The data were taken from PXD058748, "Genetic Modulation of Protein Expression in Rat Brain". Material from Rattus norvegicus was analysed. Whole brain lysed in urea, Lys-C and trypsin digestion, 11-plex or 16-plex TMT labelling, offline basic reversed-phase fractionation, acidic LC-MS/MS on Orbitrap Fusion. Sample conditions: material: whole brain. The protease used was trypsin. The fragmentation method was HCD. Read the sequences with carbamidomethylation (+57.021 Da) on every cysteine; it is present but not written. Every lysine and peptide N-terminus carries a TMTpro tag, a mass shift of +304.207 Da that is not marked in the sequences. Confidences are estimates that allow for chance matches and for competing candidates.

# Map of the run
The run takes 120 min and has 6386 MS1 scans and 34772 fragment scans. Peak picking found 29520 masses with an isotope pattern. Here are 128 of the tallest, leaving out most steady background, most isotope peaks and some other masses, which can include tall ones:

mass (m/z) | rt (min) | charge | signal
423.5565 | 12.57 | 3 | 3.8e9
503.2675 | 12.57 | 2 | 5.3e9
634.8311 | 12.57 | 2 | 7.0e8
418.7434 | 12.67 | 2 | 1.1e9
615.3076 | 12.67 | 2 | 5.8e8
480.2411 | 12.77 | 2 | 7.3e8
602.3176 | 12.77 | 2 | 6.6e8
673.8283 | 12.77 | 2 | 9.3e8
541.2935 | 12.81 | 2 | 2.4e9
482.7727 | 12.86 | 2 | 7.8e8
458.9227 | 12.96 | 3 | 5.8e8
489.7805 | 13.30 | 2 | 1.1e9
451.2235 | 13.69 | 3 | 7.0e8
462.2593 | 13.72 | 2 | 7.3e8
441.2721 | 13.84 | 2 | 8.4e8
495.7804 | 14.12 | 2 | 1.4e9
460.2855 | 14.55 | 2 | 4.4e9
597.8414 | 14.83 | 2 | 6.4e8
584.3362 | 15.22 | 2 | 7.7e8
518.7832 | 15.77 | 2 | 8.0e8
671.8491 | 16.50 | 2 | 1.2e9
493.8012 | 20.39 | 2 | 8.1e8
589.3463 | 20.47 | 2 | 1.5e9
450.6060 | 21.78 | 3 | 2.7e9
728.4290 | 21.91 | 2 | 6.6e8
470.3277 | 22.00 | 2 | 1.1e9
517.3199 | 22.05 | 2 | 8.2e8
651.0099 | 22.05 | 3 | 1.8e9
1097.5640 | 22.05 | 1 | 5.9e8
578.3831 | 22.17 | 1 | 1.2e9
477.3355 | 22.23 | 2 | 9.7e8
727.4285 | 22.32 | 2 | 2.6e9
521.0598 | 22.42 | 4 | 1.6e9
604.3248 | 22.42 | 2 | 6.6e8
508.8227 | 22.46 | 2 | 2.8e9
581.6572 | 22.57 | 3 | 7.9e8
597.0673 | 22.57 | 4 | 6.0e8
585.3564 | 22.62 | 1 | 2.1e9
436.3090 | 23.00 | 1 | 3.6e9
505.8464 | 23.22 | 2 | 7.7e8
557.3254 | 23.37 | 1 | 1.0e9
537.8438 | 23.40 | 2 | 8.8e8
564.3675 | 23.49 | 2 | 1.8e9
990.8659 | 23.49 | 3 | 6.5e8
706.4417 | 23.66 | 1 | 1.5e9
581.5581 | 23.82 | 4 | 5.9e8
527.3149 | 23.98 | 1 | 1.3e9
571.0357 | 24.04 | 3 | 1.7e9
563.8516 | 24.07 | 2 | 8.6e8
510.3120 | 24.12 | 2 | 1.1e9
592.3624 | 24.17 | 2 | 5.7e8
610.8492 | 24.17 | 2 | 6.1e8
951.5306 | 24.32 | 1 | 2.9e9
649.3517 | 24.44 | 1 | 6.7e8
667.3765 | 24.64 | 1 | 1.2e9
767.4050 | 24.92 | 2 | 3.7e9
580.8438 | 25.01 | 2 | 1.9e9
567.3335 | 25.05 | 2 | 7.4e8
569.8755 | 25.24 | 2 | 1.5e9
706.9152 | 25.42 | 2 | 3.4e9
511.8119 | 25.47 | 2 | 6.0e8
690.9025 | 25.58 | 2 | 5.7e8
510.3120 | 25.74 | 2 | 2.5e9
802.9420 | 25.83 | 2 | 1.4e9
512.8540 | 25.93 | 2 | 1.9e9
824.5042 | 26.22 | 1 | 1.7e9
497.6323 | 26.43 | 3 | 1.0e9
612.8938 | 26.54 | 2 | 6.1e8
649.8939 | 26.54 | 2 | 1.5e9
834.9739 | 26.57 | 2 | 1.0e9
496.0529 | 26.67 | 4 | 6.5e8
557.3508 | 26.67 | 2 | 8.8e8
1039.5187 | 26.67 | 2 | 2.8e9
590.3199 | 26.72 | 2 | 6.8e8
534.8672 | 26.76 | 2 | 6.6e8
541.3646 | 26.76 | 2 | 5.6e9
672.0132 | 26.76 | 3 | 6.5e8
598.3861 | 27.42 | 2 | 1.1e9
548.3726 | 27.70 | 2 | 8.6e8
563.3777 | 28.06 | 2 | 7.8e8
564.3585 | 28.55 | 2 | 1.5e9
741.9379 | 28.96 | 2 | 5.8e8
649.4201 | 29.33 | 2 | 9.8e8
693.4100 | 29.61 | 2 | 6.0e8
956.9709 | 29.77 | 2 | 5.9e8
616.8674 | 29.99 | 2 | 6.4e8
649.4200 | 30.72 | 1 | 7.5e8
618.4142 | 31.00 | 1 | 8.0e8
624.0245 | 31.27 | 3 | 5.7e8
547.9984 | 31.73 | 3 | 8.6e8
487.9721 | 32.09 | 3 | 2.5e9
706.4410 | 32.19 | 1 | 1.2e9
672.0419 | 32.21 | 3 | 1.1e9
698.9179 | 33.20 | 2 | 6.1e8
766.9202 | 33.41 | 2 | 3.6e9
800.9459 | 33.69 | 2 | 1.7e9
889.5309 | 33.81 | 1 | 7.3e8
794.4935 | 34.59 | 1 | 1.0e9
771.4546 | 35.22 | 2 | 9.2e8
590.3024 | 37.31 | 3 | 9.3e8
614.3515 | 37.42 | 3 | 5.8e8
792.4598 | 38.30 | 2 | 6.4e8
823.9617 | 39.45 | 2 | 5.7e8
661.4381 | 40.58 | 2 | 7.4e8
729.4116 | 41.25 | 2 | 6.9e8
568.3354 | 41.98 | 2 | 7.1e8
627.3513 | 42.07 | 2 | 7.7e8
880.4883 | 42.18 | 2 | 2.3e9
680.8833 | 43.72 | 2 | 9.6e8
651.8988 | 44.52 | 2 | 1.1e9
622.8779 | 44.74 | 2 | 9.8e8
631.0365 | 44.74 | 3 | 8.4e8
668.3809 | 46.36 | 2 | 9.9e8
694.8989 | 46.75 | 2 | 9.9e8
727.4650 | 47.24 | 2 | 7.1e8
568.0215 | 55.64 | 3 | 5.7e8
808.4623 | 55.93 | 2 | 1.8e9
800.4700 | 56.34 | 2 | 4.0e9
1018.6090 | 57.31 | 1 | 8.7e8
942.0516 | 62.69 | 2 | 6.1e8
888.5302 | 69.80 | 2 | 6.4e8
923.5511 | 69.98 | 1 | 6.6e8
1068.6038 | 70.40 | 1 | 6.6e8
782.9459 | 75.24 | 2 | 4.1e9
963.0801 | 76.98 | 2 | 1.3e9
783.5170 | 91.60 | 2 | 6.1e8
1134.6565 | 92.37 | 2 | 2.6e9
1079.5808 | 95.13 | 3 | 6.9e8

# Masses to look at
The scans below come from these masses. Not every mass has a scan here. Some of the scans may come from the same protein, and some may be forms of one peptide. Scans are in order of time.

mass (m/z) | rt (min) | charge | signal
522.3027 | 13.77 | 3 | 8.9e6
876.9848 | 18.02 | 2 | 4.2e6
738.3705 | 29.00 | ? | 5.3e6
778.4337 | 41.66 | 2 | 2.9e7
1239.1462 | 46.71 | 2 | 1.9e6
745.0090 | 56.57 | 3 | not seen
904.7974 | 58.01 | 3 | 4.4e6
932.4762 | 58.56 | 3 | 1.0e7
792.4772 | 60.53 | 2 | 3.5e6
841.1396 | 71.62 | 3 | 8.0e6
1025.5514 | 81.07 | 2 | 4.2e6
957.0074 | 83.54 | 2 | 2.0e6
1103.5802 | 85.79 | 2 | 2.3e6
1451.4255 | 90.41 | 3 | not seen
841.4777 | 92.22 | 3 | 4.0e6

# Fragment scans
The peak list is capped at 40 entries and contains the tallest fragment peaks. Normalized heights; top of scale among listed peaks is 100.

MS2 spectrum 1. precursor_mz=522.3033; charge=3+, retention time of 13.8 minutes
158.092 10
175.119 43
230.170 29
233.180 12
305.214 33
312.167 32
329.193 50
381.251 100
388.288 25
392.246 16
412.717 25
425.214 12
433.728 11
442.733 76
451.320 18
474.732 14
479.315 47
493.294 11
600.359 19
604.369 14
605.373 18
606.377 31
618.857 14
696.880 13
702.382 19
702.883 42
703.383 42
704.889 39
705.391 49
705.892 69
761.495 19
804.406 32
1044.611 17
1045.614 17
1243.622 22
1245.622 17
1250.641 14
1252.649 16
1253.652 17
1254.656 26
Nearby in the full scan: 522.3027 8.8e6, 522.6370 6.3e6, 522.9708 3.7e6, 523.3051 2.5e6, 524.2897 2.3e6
Assignments:
ion	m/z
y1 +R	175.119
y3 +PG	329.193
y4 +K	761.495
y4(2+)	381.251
y7 +PAD	1044.611
b1 +S	392.246
b5	804.406
b6(2+) +K	618.857
y1-17	158.092
y3-17	312.167
a2	493.294
whole tag	305.214
y7 isotope	1045.614
Candidate peptides:
1. SEPADKPGR, probability 98%
Protein: Microtubule-associated protein 1S (Map1s, P0C5W1)

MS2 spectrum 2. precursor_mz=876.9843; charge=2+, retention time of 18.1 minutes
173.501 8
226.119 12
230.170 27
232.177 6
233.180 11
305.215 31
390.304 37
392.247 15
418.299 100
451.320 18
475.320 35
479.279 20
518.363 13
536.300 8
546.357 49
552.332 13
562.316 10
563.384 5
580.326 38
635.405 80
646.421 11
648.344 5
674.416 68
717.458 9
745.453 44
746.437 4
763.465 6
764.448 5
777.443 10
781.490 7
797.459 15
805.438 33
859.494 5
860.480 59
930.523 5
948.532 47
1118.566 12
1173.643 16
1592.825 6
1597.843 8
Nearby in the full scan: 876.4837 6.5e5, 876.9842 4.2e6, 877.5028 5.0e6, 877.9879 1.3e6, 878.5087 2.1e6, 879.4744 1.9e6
Assignments:
ion	m/z
y1 +K	451.320
y3 +PS	635.405
y4 +E	764.448
y6 +PS	948.532
y8 +PQ	1173.643
b1 +S	392.247
b2 +S	479.279
b3 +T	580.326
b5 +PQ	805.438
b8 +PSE	1118.566
y4-18	746.437
y6-18	930.523
b3-18	562.316
a3	552.332
a5	777.443
whole tag	305.215
Candidate peptides:
1. SSTPQPSEPSK, probability 99%
Protein: DDHD domain containing 1 (Ddhd1, A0A8I5ZSB2)

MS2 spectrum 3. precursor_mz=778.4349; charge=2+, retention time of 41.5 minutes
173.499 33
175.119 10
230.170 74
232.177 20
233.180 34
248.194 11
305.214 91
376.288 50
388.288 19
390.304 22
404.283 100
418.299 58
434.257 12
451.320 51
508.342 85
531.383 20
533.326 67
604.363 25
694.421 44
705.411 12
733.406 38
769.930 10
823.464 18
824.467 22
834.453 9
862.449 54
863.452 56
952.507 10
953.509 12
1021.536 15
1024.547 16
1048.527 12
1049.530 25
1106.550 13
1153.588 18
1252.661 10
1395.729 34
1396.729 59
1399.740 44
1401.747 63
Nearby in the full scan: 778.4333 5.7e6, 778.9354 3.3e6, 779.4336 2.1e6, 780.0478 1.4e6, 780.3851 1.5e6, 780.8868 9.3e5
Assignments:
ion	m/z
y1 +K	451.320
y2 +G	508.342
y3 +W	694.421
y4 +E	823.464
y5 +E	952.507
b1 +V	404.283
b2 +E	533.326
b3 +A	604.363
b4 +E	733.406
b5 +E	862.449
b6 +W	1048.527
a1	376.288
a4	705.411
a5	834.453
whole tag	305.214
b5 isotope	863.452
Candidate peptides:
1. VEAEEWGK, probability 99%
Protein: Dynamin-1-like protein (Dnm1l, O35303)

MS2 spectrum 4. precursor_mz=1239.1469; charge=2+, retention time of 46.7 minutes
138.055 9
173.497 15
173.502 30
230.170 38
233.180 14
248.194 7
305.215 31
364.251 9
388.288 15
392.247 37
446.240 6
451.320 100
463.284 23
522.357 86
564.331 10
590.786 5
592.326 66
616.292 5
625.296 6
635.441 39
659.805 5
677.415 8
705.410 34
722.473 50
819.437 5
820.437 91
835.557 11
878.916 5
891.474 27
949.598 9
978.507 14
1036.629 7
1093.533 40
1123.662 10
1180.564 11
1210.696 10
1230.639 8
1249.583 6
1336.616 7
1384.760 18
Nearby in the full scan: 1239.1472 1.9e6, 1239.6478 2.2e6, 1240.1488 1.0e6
Assignments:
ion	m/z
y1 +K	451.320
y2 +A	522.357
y3 +L	635.441
y4 +S	722.473
y5 +L	835.557
y6 +N	949.598
y7 +S	1036.629
y8 +S	1123.662
y9 +S	1210.696
y11 +SS	1384.760
b1 +S	392.247
b2 +A	463.284
b3 +E	592.326
b4 +L	705.410
b5 +D	820.437
b6 +A	891.474
b7 +S	978.507
b8 +D	1093.533
b9 +S	1180.564
b10-18	1249.583
b11-18	1336.616
a1	364.251
a3	564.331
a4	677.415
prec-17(2+)	1230.639
whole tag	305.215
Candidate peptides:
1. SAELDASDSSSSSNLSLAK, probability 99%
Protein: MAP/microtubule affinity-regulating kinase 3 (Mark3, Q8VHF0)

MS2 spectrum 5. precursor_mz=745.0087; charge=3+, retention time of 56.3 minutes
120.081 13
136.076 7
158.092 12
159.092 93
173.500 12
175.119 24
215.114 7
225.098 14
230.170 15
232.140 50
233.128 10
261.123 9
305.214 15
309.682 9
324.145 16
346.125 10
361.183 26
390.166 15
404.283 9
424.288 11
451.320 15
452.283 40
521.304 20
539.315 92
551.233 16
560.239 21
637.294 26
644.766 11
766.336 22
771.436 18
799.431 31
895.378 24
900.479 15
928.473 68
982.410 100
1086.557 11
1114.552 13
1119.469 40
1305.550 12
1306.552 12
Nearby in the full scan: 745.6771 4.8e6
Assignments:
ion	m/z
y1 +R	175.119
y2 +G	232.140
y3 +E	361.183
y5 +FE	637.294
y6 +E	766.336
y7 +E	895.378
y8 +S	982.410
y9 +H	1119.469
y9(2+)	560.239
y10 +W	1305.550
b1 +F	452.283
b2 +S	539.315
b4 +PY	799.431
b5 +E	928.473
b6 +W	1114.552
y1-17	158.092
y2-17	215.114
y9-18(2+)	551.233
y10-17(2+)	644.766
b2-18	521.304
a1	424.288
a4	771.436
a5	900.479
a6	1086.557
internal HS	225.098
internal PY-28	233.128
internal PY	261.123
internal WH	324.145
internal SEE	346.125
internal PYE	390.166
immonium F	120.081
immonium Y	136.076
immonium W	159.092
whole tag	305.214
y10 isotope	1306.552
Candidate peptides:
1. FSPYEWHSEEFEEGR, probability 99%
Protein: Glutamate receptor 1 (Gria1, P19490)

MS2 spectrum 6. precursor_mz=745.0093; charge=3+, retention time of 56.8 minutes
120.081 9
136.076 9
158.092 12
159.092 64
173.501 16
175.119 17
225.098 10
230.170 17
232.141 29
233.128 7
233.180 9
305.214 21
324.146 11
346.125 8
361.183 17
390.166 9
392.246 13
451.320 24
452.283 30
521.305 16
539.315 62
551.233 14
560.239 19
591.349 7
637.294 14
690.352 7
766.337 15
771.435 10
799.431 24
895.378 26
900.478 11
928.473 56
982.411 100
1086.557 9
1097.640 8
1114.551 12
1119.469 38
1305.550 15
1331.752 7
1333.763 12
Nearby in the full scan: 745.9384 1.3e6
The same precursor as scan 5 and at about the same time. Shared peaks include that scan's y3, y5, y6, y7, y8, y9, y9(2+) and y10.
Assignments:
ion	m/z
y1 +R	175.119
y2 +G	232.141
y3 +E	361.183
y5 +FE	637.294
y6 +E	766.337
y7 +E	895.378
y8 +S	982.411
y9 +H	1119.469
y9(2+)	560.239
y10 +W	1305.550
b1 +F	452.283
b2 +S	539.315
b4 +PY	799.431
b5 +E	928.473
b6 +W	1114.551
y1-17	158.092
y9-18(2+)	551.233
b2-18	521.305
a4	771.435
a5	900.478
a6	1086.557
internal HS	225.098
internal WH	324.146
internal SEE	346.125
internal PYE	390.166
immonium F	120.081
immonium Y	136.076
immonium W	159.092
whole tag	305.214
Candidate peptides:
1. FSPYEWHSEEFEEGR, probability 99%
Protein: Glutamate receptor 1 (Gria1, P19490)

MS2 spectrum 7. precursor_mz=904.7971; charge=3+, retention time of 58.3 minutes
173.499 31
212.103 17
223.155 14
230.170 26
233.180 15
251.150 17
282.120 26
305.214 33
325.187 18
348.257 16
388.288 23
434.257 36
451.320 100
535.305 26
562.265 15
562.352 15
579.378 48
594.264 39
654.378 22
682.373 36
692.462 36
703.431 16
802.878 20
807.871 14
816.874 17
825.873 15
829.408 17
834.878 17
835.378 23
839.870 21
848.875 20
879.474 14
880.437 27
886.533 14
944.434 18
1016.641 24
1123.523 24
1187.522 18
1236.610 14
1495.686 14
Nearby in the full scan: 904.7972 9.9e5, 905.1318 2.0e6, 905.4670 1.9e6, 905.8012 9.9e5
Assignments:
ion	m/z
y1 +K	451.320
y2 +Q	579.378
y3 +L	692.462
y6 +LPN	1016.641
b1 +E	434.257
b2 +T	535.305
b3 +F	682.373
b4 +M[+15.9949]	829.408
b5 +D	944.434
b7 +NE	1187.522
b12(2+)	848.875
y2-17	562.352
y5-17	886.533
b5-64	880.437
b7-64	1123.523
b8-64	1236.610
b11-64	1495.686
b12-18(2+)	839.870
a3	654.378
internal PN	212.103
internal HL-28	223.155
internal HL	251.150
internal GSH	282.120
internal LPN	325.187
whole tag	305.214
Candidate peptides:
1. ETFM[+15.9949]DNEIDGSHLPNLQK, probability 99%
Protein: SH3 and multiple ankyrin repeat domains protein 2 (Shank2, Q9QX74)

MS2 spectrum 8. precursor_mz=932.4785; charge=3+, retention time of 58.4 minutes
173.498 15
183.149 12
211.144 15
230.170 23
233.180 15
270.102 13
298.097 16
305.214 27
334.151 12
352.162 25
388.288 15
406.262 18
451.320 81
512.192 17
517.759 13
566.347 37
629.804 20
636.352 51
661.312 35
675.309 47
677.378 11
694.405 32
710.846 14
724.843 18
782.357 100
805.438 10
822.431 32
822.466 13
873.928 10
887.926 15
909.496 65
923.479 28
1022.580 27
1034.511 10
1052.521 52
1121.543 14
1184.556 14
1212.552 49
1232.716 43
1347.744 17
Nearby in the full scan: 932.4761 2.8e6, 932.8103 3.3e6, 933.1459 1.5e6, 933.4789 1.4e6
Assignments:
ion	m/z
y1 +K	451.320
y2 +D	566.347
y3 +Q	694.405
y4 +Q	822.466
y5 +S	909.496
y6 +L	1022.580
y8 +PL	1232.716
y9 +D	1347.744
b1 +T	406.262
b3 +TE	636.352
b4 +W	822.431
b5 +T	923.479
b6 +E	1052.521
b7 +C	1212.552
b8(2+) +H	675.309
b9(2+) +V	724.843
b10(2+) +D	782.357
y3-17	677.378
y4-17	805.438
b6-18	1034.511
a7	1184.556
internal PL-28	183.149
internal PL	211.144
internal CH-28	270.102
internal CH	298.097
internal HVD	352.162
internal CHVD	512.192
whole tag	305.214
Candidate peptides:
1. TTEWTECHVDPLLSQQDK, probability 99%
Protein: Thrombospondin type-1 domain-containing protein 7A (Thsd7a, F1MA97)

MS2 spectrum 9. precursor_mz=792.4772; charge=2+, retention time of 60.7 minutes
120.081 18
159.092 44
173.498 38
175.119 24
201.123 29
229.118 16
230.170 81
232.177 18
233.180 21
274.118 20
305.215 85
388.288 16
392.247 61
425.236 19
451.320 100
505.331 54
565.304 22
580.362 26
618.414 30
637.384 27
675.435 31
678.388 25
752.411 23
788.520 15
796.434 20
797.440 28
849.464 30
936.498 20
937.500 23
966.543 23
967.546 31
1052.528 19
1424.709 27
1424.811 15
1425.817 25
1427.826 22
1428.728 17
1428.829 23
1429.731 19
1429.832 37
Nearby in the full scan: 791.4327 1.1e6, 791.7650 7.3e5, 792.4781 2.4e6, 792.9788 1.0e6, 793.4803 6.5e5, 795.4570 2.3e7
Assignments:
ion	m/z
y1 +K	451.320
y2 +E	580.362
y4 +SE	796.434
y6 +GL	966.543
b1 +S	392.247
b2 +L	505.331
b3 +L	618.414
b4 +G	675.435
b5 +L	788.520
whole tag	305.215
Candidate peptides:
1. SLLGLSEEK, probability 99%
Protein: Capping protein inhibiting regulator of actin dynamics (Cracd, A0ABK0LCY4)

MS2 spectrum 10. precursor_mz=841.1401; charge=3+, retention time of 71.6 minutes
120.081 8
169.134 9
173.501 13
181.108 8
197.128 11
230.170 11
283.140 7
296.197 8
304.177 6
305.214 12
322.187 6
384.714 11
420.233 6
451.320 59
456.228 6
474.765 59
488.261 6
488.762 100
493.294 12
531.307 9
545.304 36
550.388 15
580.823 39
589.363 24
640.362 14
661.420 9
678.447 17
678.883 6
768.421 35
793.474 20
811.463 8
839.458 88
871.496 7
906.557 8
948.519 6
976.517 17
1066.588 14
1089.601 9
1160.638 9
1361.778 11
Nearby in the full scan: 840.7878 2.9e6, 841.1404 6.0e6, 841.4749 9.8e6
Assignments:
ion	m/z
y1 +K	451.320
y2 +V	550.388
y3 +Q	678.447
y4 +D	793.474
y5 +I	906.557
y6 +C	1066.588
y9 +PVV	1361.778
b2 +ST	493.294
b3 +F	640.362
b4 +Q	768.421
b5 +A	839.458
b6 +H	976.517
b6(2+)	488.762
b7 +L	1089.601
b7(2+)	545.304
b8 +A	1160.638
b8(2+)	580.823
b10(2+) +PV	678.883
y3-17	661.420
a5	811.463
a6	948.519
internal PV-28	169.134
internal PV	197.128
internal PVV	296.197
internal AHL	322.187
internal PVVC	456.228
immonium F	120.081
whole tag	305.214
Candidate peptides:
1. STFQAHLAPVVCIDQVK, probability 99%
Protein: Protein IMPACT (Impact, Q5GFD9)

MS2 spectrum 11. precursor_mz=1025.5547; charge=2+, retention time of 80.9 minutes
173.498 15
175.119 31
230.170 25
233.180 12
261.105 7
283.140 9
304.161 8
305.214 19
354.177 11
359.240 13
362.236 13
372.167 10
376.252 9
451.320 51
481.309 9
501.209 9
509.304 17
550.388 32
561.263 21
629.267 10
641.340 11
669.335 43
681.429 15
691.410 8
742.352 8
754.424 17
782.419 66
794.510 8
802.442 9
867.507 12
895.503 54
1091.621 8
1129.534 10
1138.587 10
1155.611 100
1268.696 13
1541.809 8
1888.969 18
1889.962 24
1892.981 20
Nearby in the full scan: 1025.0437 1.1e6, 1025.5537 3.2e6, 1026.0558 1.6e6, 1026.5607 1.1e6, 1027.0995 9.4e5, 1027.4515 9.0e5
Assignments:
ion	m/z
y1 +R	175.119
y3 +AI	359.240
y7	802.442
y10 +PQQ	1155.611
y11 +I	1268.696
y13 +CL	1541.809
b1 +G	362.236
b2 +F	509.304
b3 +C	669.335
b4 +L	782.419
b5 +I	895.503
y10-17	1138.587
a2	481.309
a3	641.340
a4	754.424
a5	867.507
internal PQQ	354.177
whole tag	305.214
Candidate peptides:
1. GFCLIPQQSINEAIR, probability 99%
Protein: Glutamate receptor 1 (Gria1, P19490)

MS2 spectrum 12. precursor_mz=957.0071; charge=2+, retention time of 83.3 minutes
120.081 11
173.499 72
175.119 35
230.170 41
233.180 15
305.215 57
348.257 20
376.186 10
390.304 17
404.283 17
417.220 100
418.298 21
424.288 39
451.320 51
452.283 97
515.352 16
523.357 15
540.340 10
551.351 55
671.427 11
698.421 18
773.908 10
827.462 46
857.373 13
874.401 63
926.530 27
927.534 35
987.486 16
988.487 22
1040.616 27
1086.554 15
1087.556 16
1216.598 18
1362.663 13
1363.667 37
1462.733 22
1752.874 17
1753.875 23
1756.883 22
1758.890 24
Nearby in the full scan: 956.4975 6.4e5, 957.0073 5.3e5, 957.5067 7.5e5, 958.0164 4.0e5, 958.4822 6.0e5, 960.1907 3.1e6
Assignments:
ion	m/z
y1 +R	175.119
y3 +QN	417.220
y8	874.401
y9 +I	987.486
y10 +V	1086.554
y12 +FE	1362.663
b1 +F	452.283
b2 +V	551.351
b3 +F	698.421
b4 +E	827.462
b5 +V	926.530
y8-17	857.373
a1	424.288
a2	523.357
internal VFE	376.186
immonium F	120.081
whole tag	305.215
y10 isotope	1087.556
Candidate peptides:
1. FVFEVIPASSDQNR, probability 99%
Protein: Rho GTPase activating protein 25 (Arhgap25, A0A8I6A5M6)

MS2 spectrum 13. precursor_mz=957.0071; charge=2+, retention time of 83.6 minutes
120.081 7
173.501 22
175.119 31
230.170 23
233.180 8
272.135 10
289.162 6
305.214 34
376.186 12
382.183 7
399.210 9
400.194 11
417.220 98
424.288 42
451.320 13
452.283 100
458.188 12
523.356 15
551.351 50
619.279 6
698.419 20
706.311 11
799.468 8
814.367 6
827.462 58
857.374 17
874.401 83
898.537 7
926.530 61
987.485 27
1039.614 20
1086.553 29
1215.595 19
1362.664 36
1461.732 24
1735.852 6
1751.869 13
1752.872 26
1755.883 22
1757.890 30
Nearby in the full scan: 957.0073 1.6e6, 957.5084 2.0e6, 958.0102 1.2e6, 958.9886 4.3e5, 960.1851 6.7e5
The same precursor as scan 12 and at about the same time. The peaks in common include that scan's b4, b5, y1, y3, y8, y9, y10 and y12.
Assignments:
ion	m/z
y1 +R	175.119
y2 +N	289.162
y3 +Q	417.220
y5 +SD	619.279
y6 +S	706.311
y8 +PA	874.401
y9 +I	987.485
y10 +V	1086.553
y11 +E	1215.595
y12 +F	1362.664
y13 +V	1461.732
b1 +F	452.283
b2 +V	551.351
b3 +F	698.419
b4 +E	827.462
b5 +V	926.530
b6 +I	1039.614
y2-17	272.135
y3-18	399.210
y3-17	400.194
y8-17	857.374
a1	424.288
a2	523.356
a4	799.468
a5	898.537
internal VFE	376.186
internal PASSD	458.188
immonium F	120.081
whole tag	305.214
Candidate peptides:
1. FVFEVIPASSDQNR, probability 99%
Protein: Rho GTPase activating protein 25 (Arhgap25, A0A8I6A5M6)

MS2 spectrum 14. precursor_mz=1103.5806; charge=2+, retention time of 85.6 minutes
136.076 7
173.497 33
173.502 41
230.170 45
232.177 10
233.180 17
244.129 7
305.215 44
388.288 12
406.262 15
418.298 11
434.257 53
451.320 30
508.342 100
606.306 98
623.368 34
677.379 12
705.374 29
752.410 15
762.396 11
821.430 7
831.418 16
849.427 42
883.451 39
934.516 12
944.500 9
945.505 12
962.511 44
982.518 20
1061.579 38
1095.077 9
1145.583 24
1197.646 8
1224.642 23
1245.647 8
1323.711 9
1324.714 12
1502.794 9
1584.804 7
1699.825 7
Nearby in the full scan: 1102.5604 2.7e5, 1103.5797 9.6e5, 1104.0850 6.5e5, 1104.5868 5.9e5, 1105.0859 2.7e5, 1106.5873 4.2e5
Assignments:
ion	m/z
y1 +K	451.320
y2 +G	508.342
y3 +D	623.368
y4 +E	752.410
y5 +M	883.451
y6 +V	982.518
y7 +Y	1145.583
b1 +E	434.257
b3 +GD	606.306
b4 +V	705.374
b5 +G	762.396
b6 +S	849.427
b7 +L	962.511
b8 +V	1061.579
b9 +Y	1224.642
b10 +V	1323.711
b6-18	831.418
b7-18	944.500
a1	406.262
a4	677.379
a6	821.430
a7	934.516
prec-17(2+)	1095.077
internal VGS	244.129
immonium Y	136.076
whole tag	305.215
b10 isotope	1324.714
Candidate peptides:
1. EGDVGSLVYVMEDGK, probability 99%
Protein: cGMP-dependent protein kinase (Prkg1, A0A8I6A9E8)

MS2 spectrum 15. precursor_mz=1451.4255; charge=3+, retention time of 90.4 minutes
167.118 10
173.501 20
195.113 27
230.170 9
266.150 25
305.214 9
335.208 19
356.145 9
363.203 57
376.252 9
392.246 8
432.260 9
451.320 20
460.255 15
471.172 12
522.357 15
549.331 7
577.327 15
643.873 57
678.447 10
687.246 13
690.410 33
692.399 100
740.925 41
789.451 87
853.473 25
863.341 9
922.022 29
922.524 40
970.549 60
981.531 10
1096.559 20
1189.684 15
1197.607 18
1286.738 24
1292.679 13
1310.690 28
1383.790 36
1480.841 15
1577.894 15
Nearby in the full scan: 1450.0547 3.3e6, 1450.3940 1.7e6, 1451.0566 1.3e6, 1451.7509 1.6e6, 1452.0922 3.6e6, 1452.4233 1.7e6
Assignments:
ion	m/z
y1 +K	451.320
y2 +A	522.357
y4 +GV	678.447
y10	1189.684
y11 +P	1286.738
y11(2+)	643.873
y12 +P	1383.790
y12(2+)	692.399
y13 +P	1480.841
y13(2+)	740.925
y14 +P	1577.894
y14(2+)	789.451
y17(2+) +PPA	922.022
y18(2+) +P	970.549
b1 +S	392.246
b3 +NA	577.327
b4 +L	690.410
b5 +Y	853.473
b6 +Q	981.531
b7 +D	1096.559
b8 +T	1197.607
b9 +L	1310.690
b9-18	1292.679
a3	549.331
internal PP-28	167.118
internal PP	195.113
internal PPA	266.150
internal PEE	356.145
internal PPPA	363.203
internal PPPAP	460.255
internal PEED	471.172
internal PEEDTD	687.246
whole tag	305.214
y17(2+) isotope	922.524
Candidate peptides:
1. SNALYQDTLPEEDTDGFVIPPPAPPPPPGSAQAGVAK, probability 99%
Protein: SH3 and multiple ankyrin repeat domains protein 2 (Shank2, Q9QX74)

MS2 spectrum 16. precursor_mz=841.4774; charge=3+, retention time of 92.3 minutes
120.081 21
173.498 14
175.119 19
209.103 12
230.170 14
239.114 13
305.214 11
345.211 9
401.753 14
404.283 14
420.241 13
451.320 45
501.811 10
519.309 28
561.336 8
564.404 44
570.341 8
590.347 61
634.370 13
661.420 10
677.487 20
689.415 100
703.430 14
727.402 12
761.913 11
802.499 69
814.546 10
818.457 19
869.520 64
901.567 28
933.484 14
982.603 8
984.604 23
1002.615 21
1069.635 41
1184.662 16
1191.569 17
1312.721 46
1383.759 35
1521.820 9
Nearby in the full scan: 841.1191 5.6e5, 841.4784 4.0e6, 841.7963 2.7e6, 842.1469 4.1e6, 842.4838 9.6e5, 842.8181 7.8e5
Assignments:
ion	m/z
y1 +R	175.119
y8	869.520
y9 +L	982.603
y10 +S	1069.635
y11 +D	1184.662
y13 +GA	1312.721
y14 +A	1383.759
b1 +V	404.283
b2 +D	519.309
b3 +A	590.347
b4 +V	689.415
b5 +L	802.499
b6 +V	901.567
b7 +T	1002.615
b8(2+) +H	570.341
b10(2+) +AG	634.370
b12(2+) +AD	727.402
b7-18	984.604
b8-18(2+)	561.336
b13-18(2+)	761.913
b14-18(2+)	818.457
a4	661.420
internal HA	209.103
internal TH	239.114
whole tag	305.214
Candidate peptides:
1. VDAVLVTHAGADSLPGLNSLLR, probability 99%
Protein: Microtubule-associated protein 1S (Map1s, P0C5W1)

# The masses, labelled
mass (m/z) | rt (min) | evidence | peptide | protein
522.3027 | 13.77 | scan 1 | SEPADKPGR | Map1s
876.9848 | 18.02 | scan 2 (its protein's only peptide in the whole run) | SSTPQPSEPSK | Ddhd1 (rests on one peptide)
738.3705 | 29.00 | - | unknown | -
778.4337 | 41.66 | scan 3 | VEAEEWGK | Dnm1l
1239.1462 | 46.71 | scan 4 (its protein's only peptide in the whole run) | SAELDASDSSSSSNLSLAK | Mark3 (rests on one peptide)
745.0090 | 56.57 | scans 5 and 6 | FSPYEWHSEEFEEGR | Gria1
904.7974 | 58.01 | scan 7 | ETFM[+15.9949]DNEIDGSHLPNLQK | Shank2
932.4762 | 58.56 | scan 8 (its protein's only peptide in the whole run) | TTEWTECHVDPLLSQQDK | Thsd7a (rests on one peptide)
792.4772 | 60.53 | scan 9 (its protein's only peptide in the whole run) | SLLGLSEEK | Cracd (rests on one peptide)
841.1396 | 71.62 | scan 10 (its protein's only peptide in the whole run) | STFQAHLAPVVCIDQVK | Impact (rests on one peptide)
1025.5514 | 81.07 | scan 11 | GFCLIPQQSINEAIR | Gria1
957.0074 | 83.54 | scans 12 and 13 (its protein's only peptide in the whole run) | FVFEVIPASSDQNR | Arhgap25 (rests on one peptide)
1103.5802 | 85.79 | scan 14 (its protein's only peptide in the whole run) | EGDVGSLVYVMEDGK | Prkg1 (rests on one peptide)
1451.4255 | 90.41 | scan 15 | SNALYQDTLPEEDTDGFVIPPPAPPPPPGSAQAGVAK | Shank2
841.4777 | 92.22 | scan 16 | VDAVLVTHAGADSLPGLNSLLR | Map1s

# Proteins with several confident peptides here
- Scans 1 and 16: 2 peptides of Microtubule-associated protein 1S (Map1s, P0C5W1). These scans cover residues 278-299 and 814-822 of its 972 residues.
- Scans 5, 6 and 11: 2 peptides of Glutamate receptor 1 (Gria1, P19490). These scans cover residues 560-574 and 841-855 of its 907 residues.
- Scans 7 and 15: 2 peptides of SH3 and multiple ankyrin repeat domains protein 2 (Shank2, Q9QX74). These scans cover residues 1184-1220 and 1430-1447 of its 1474 residues.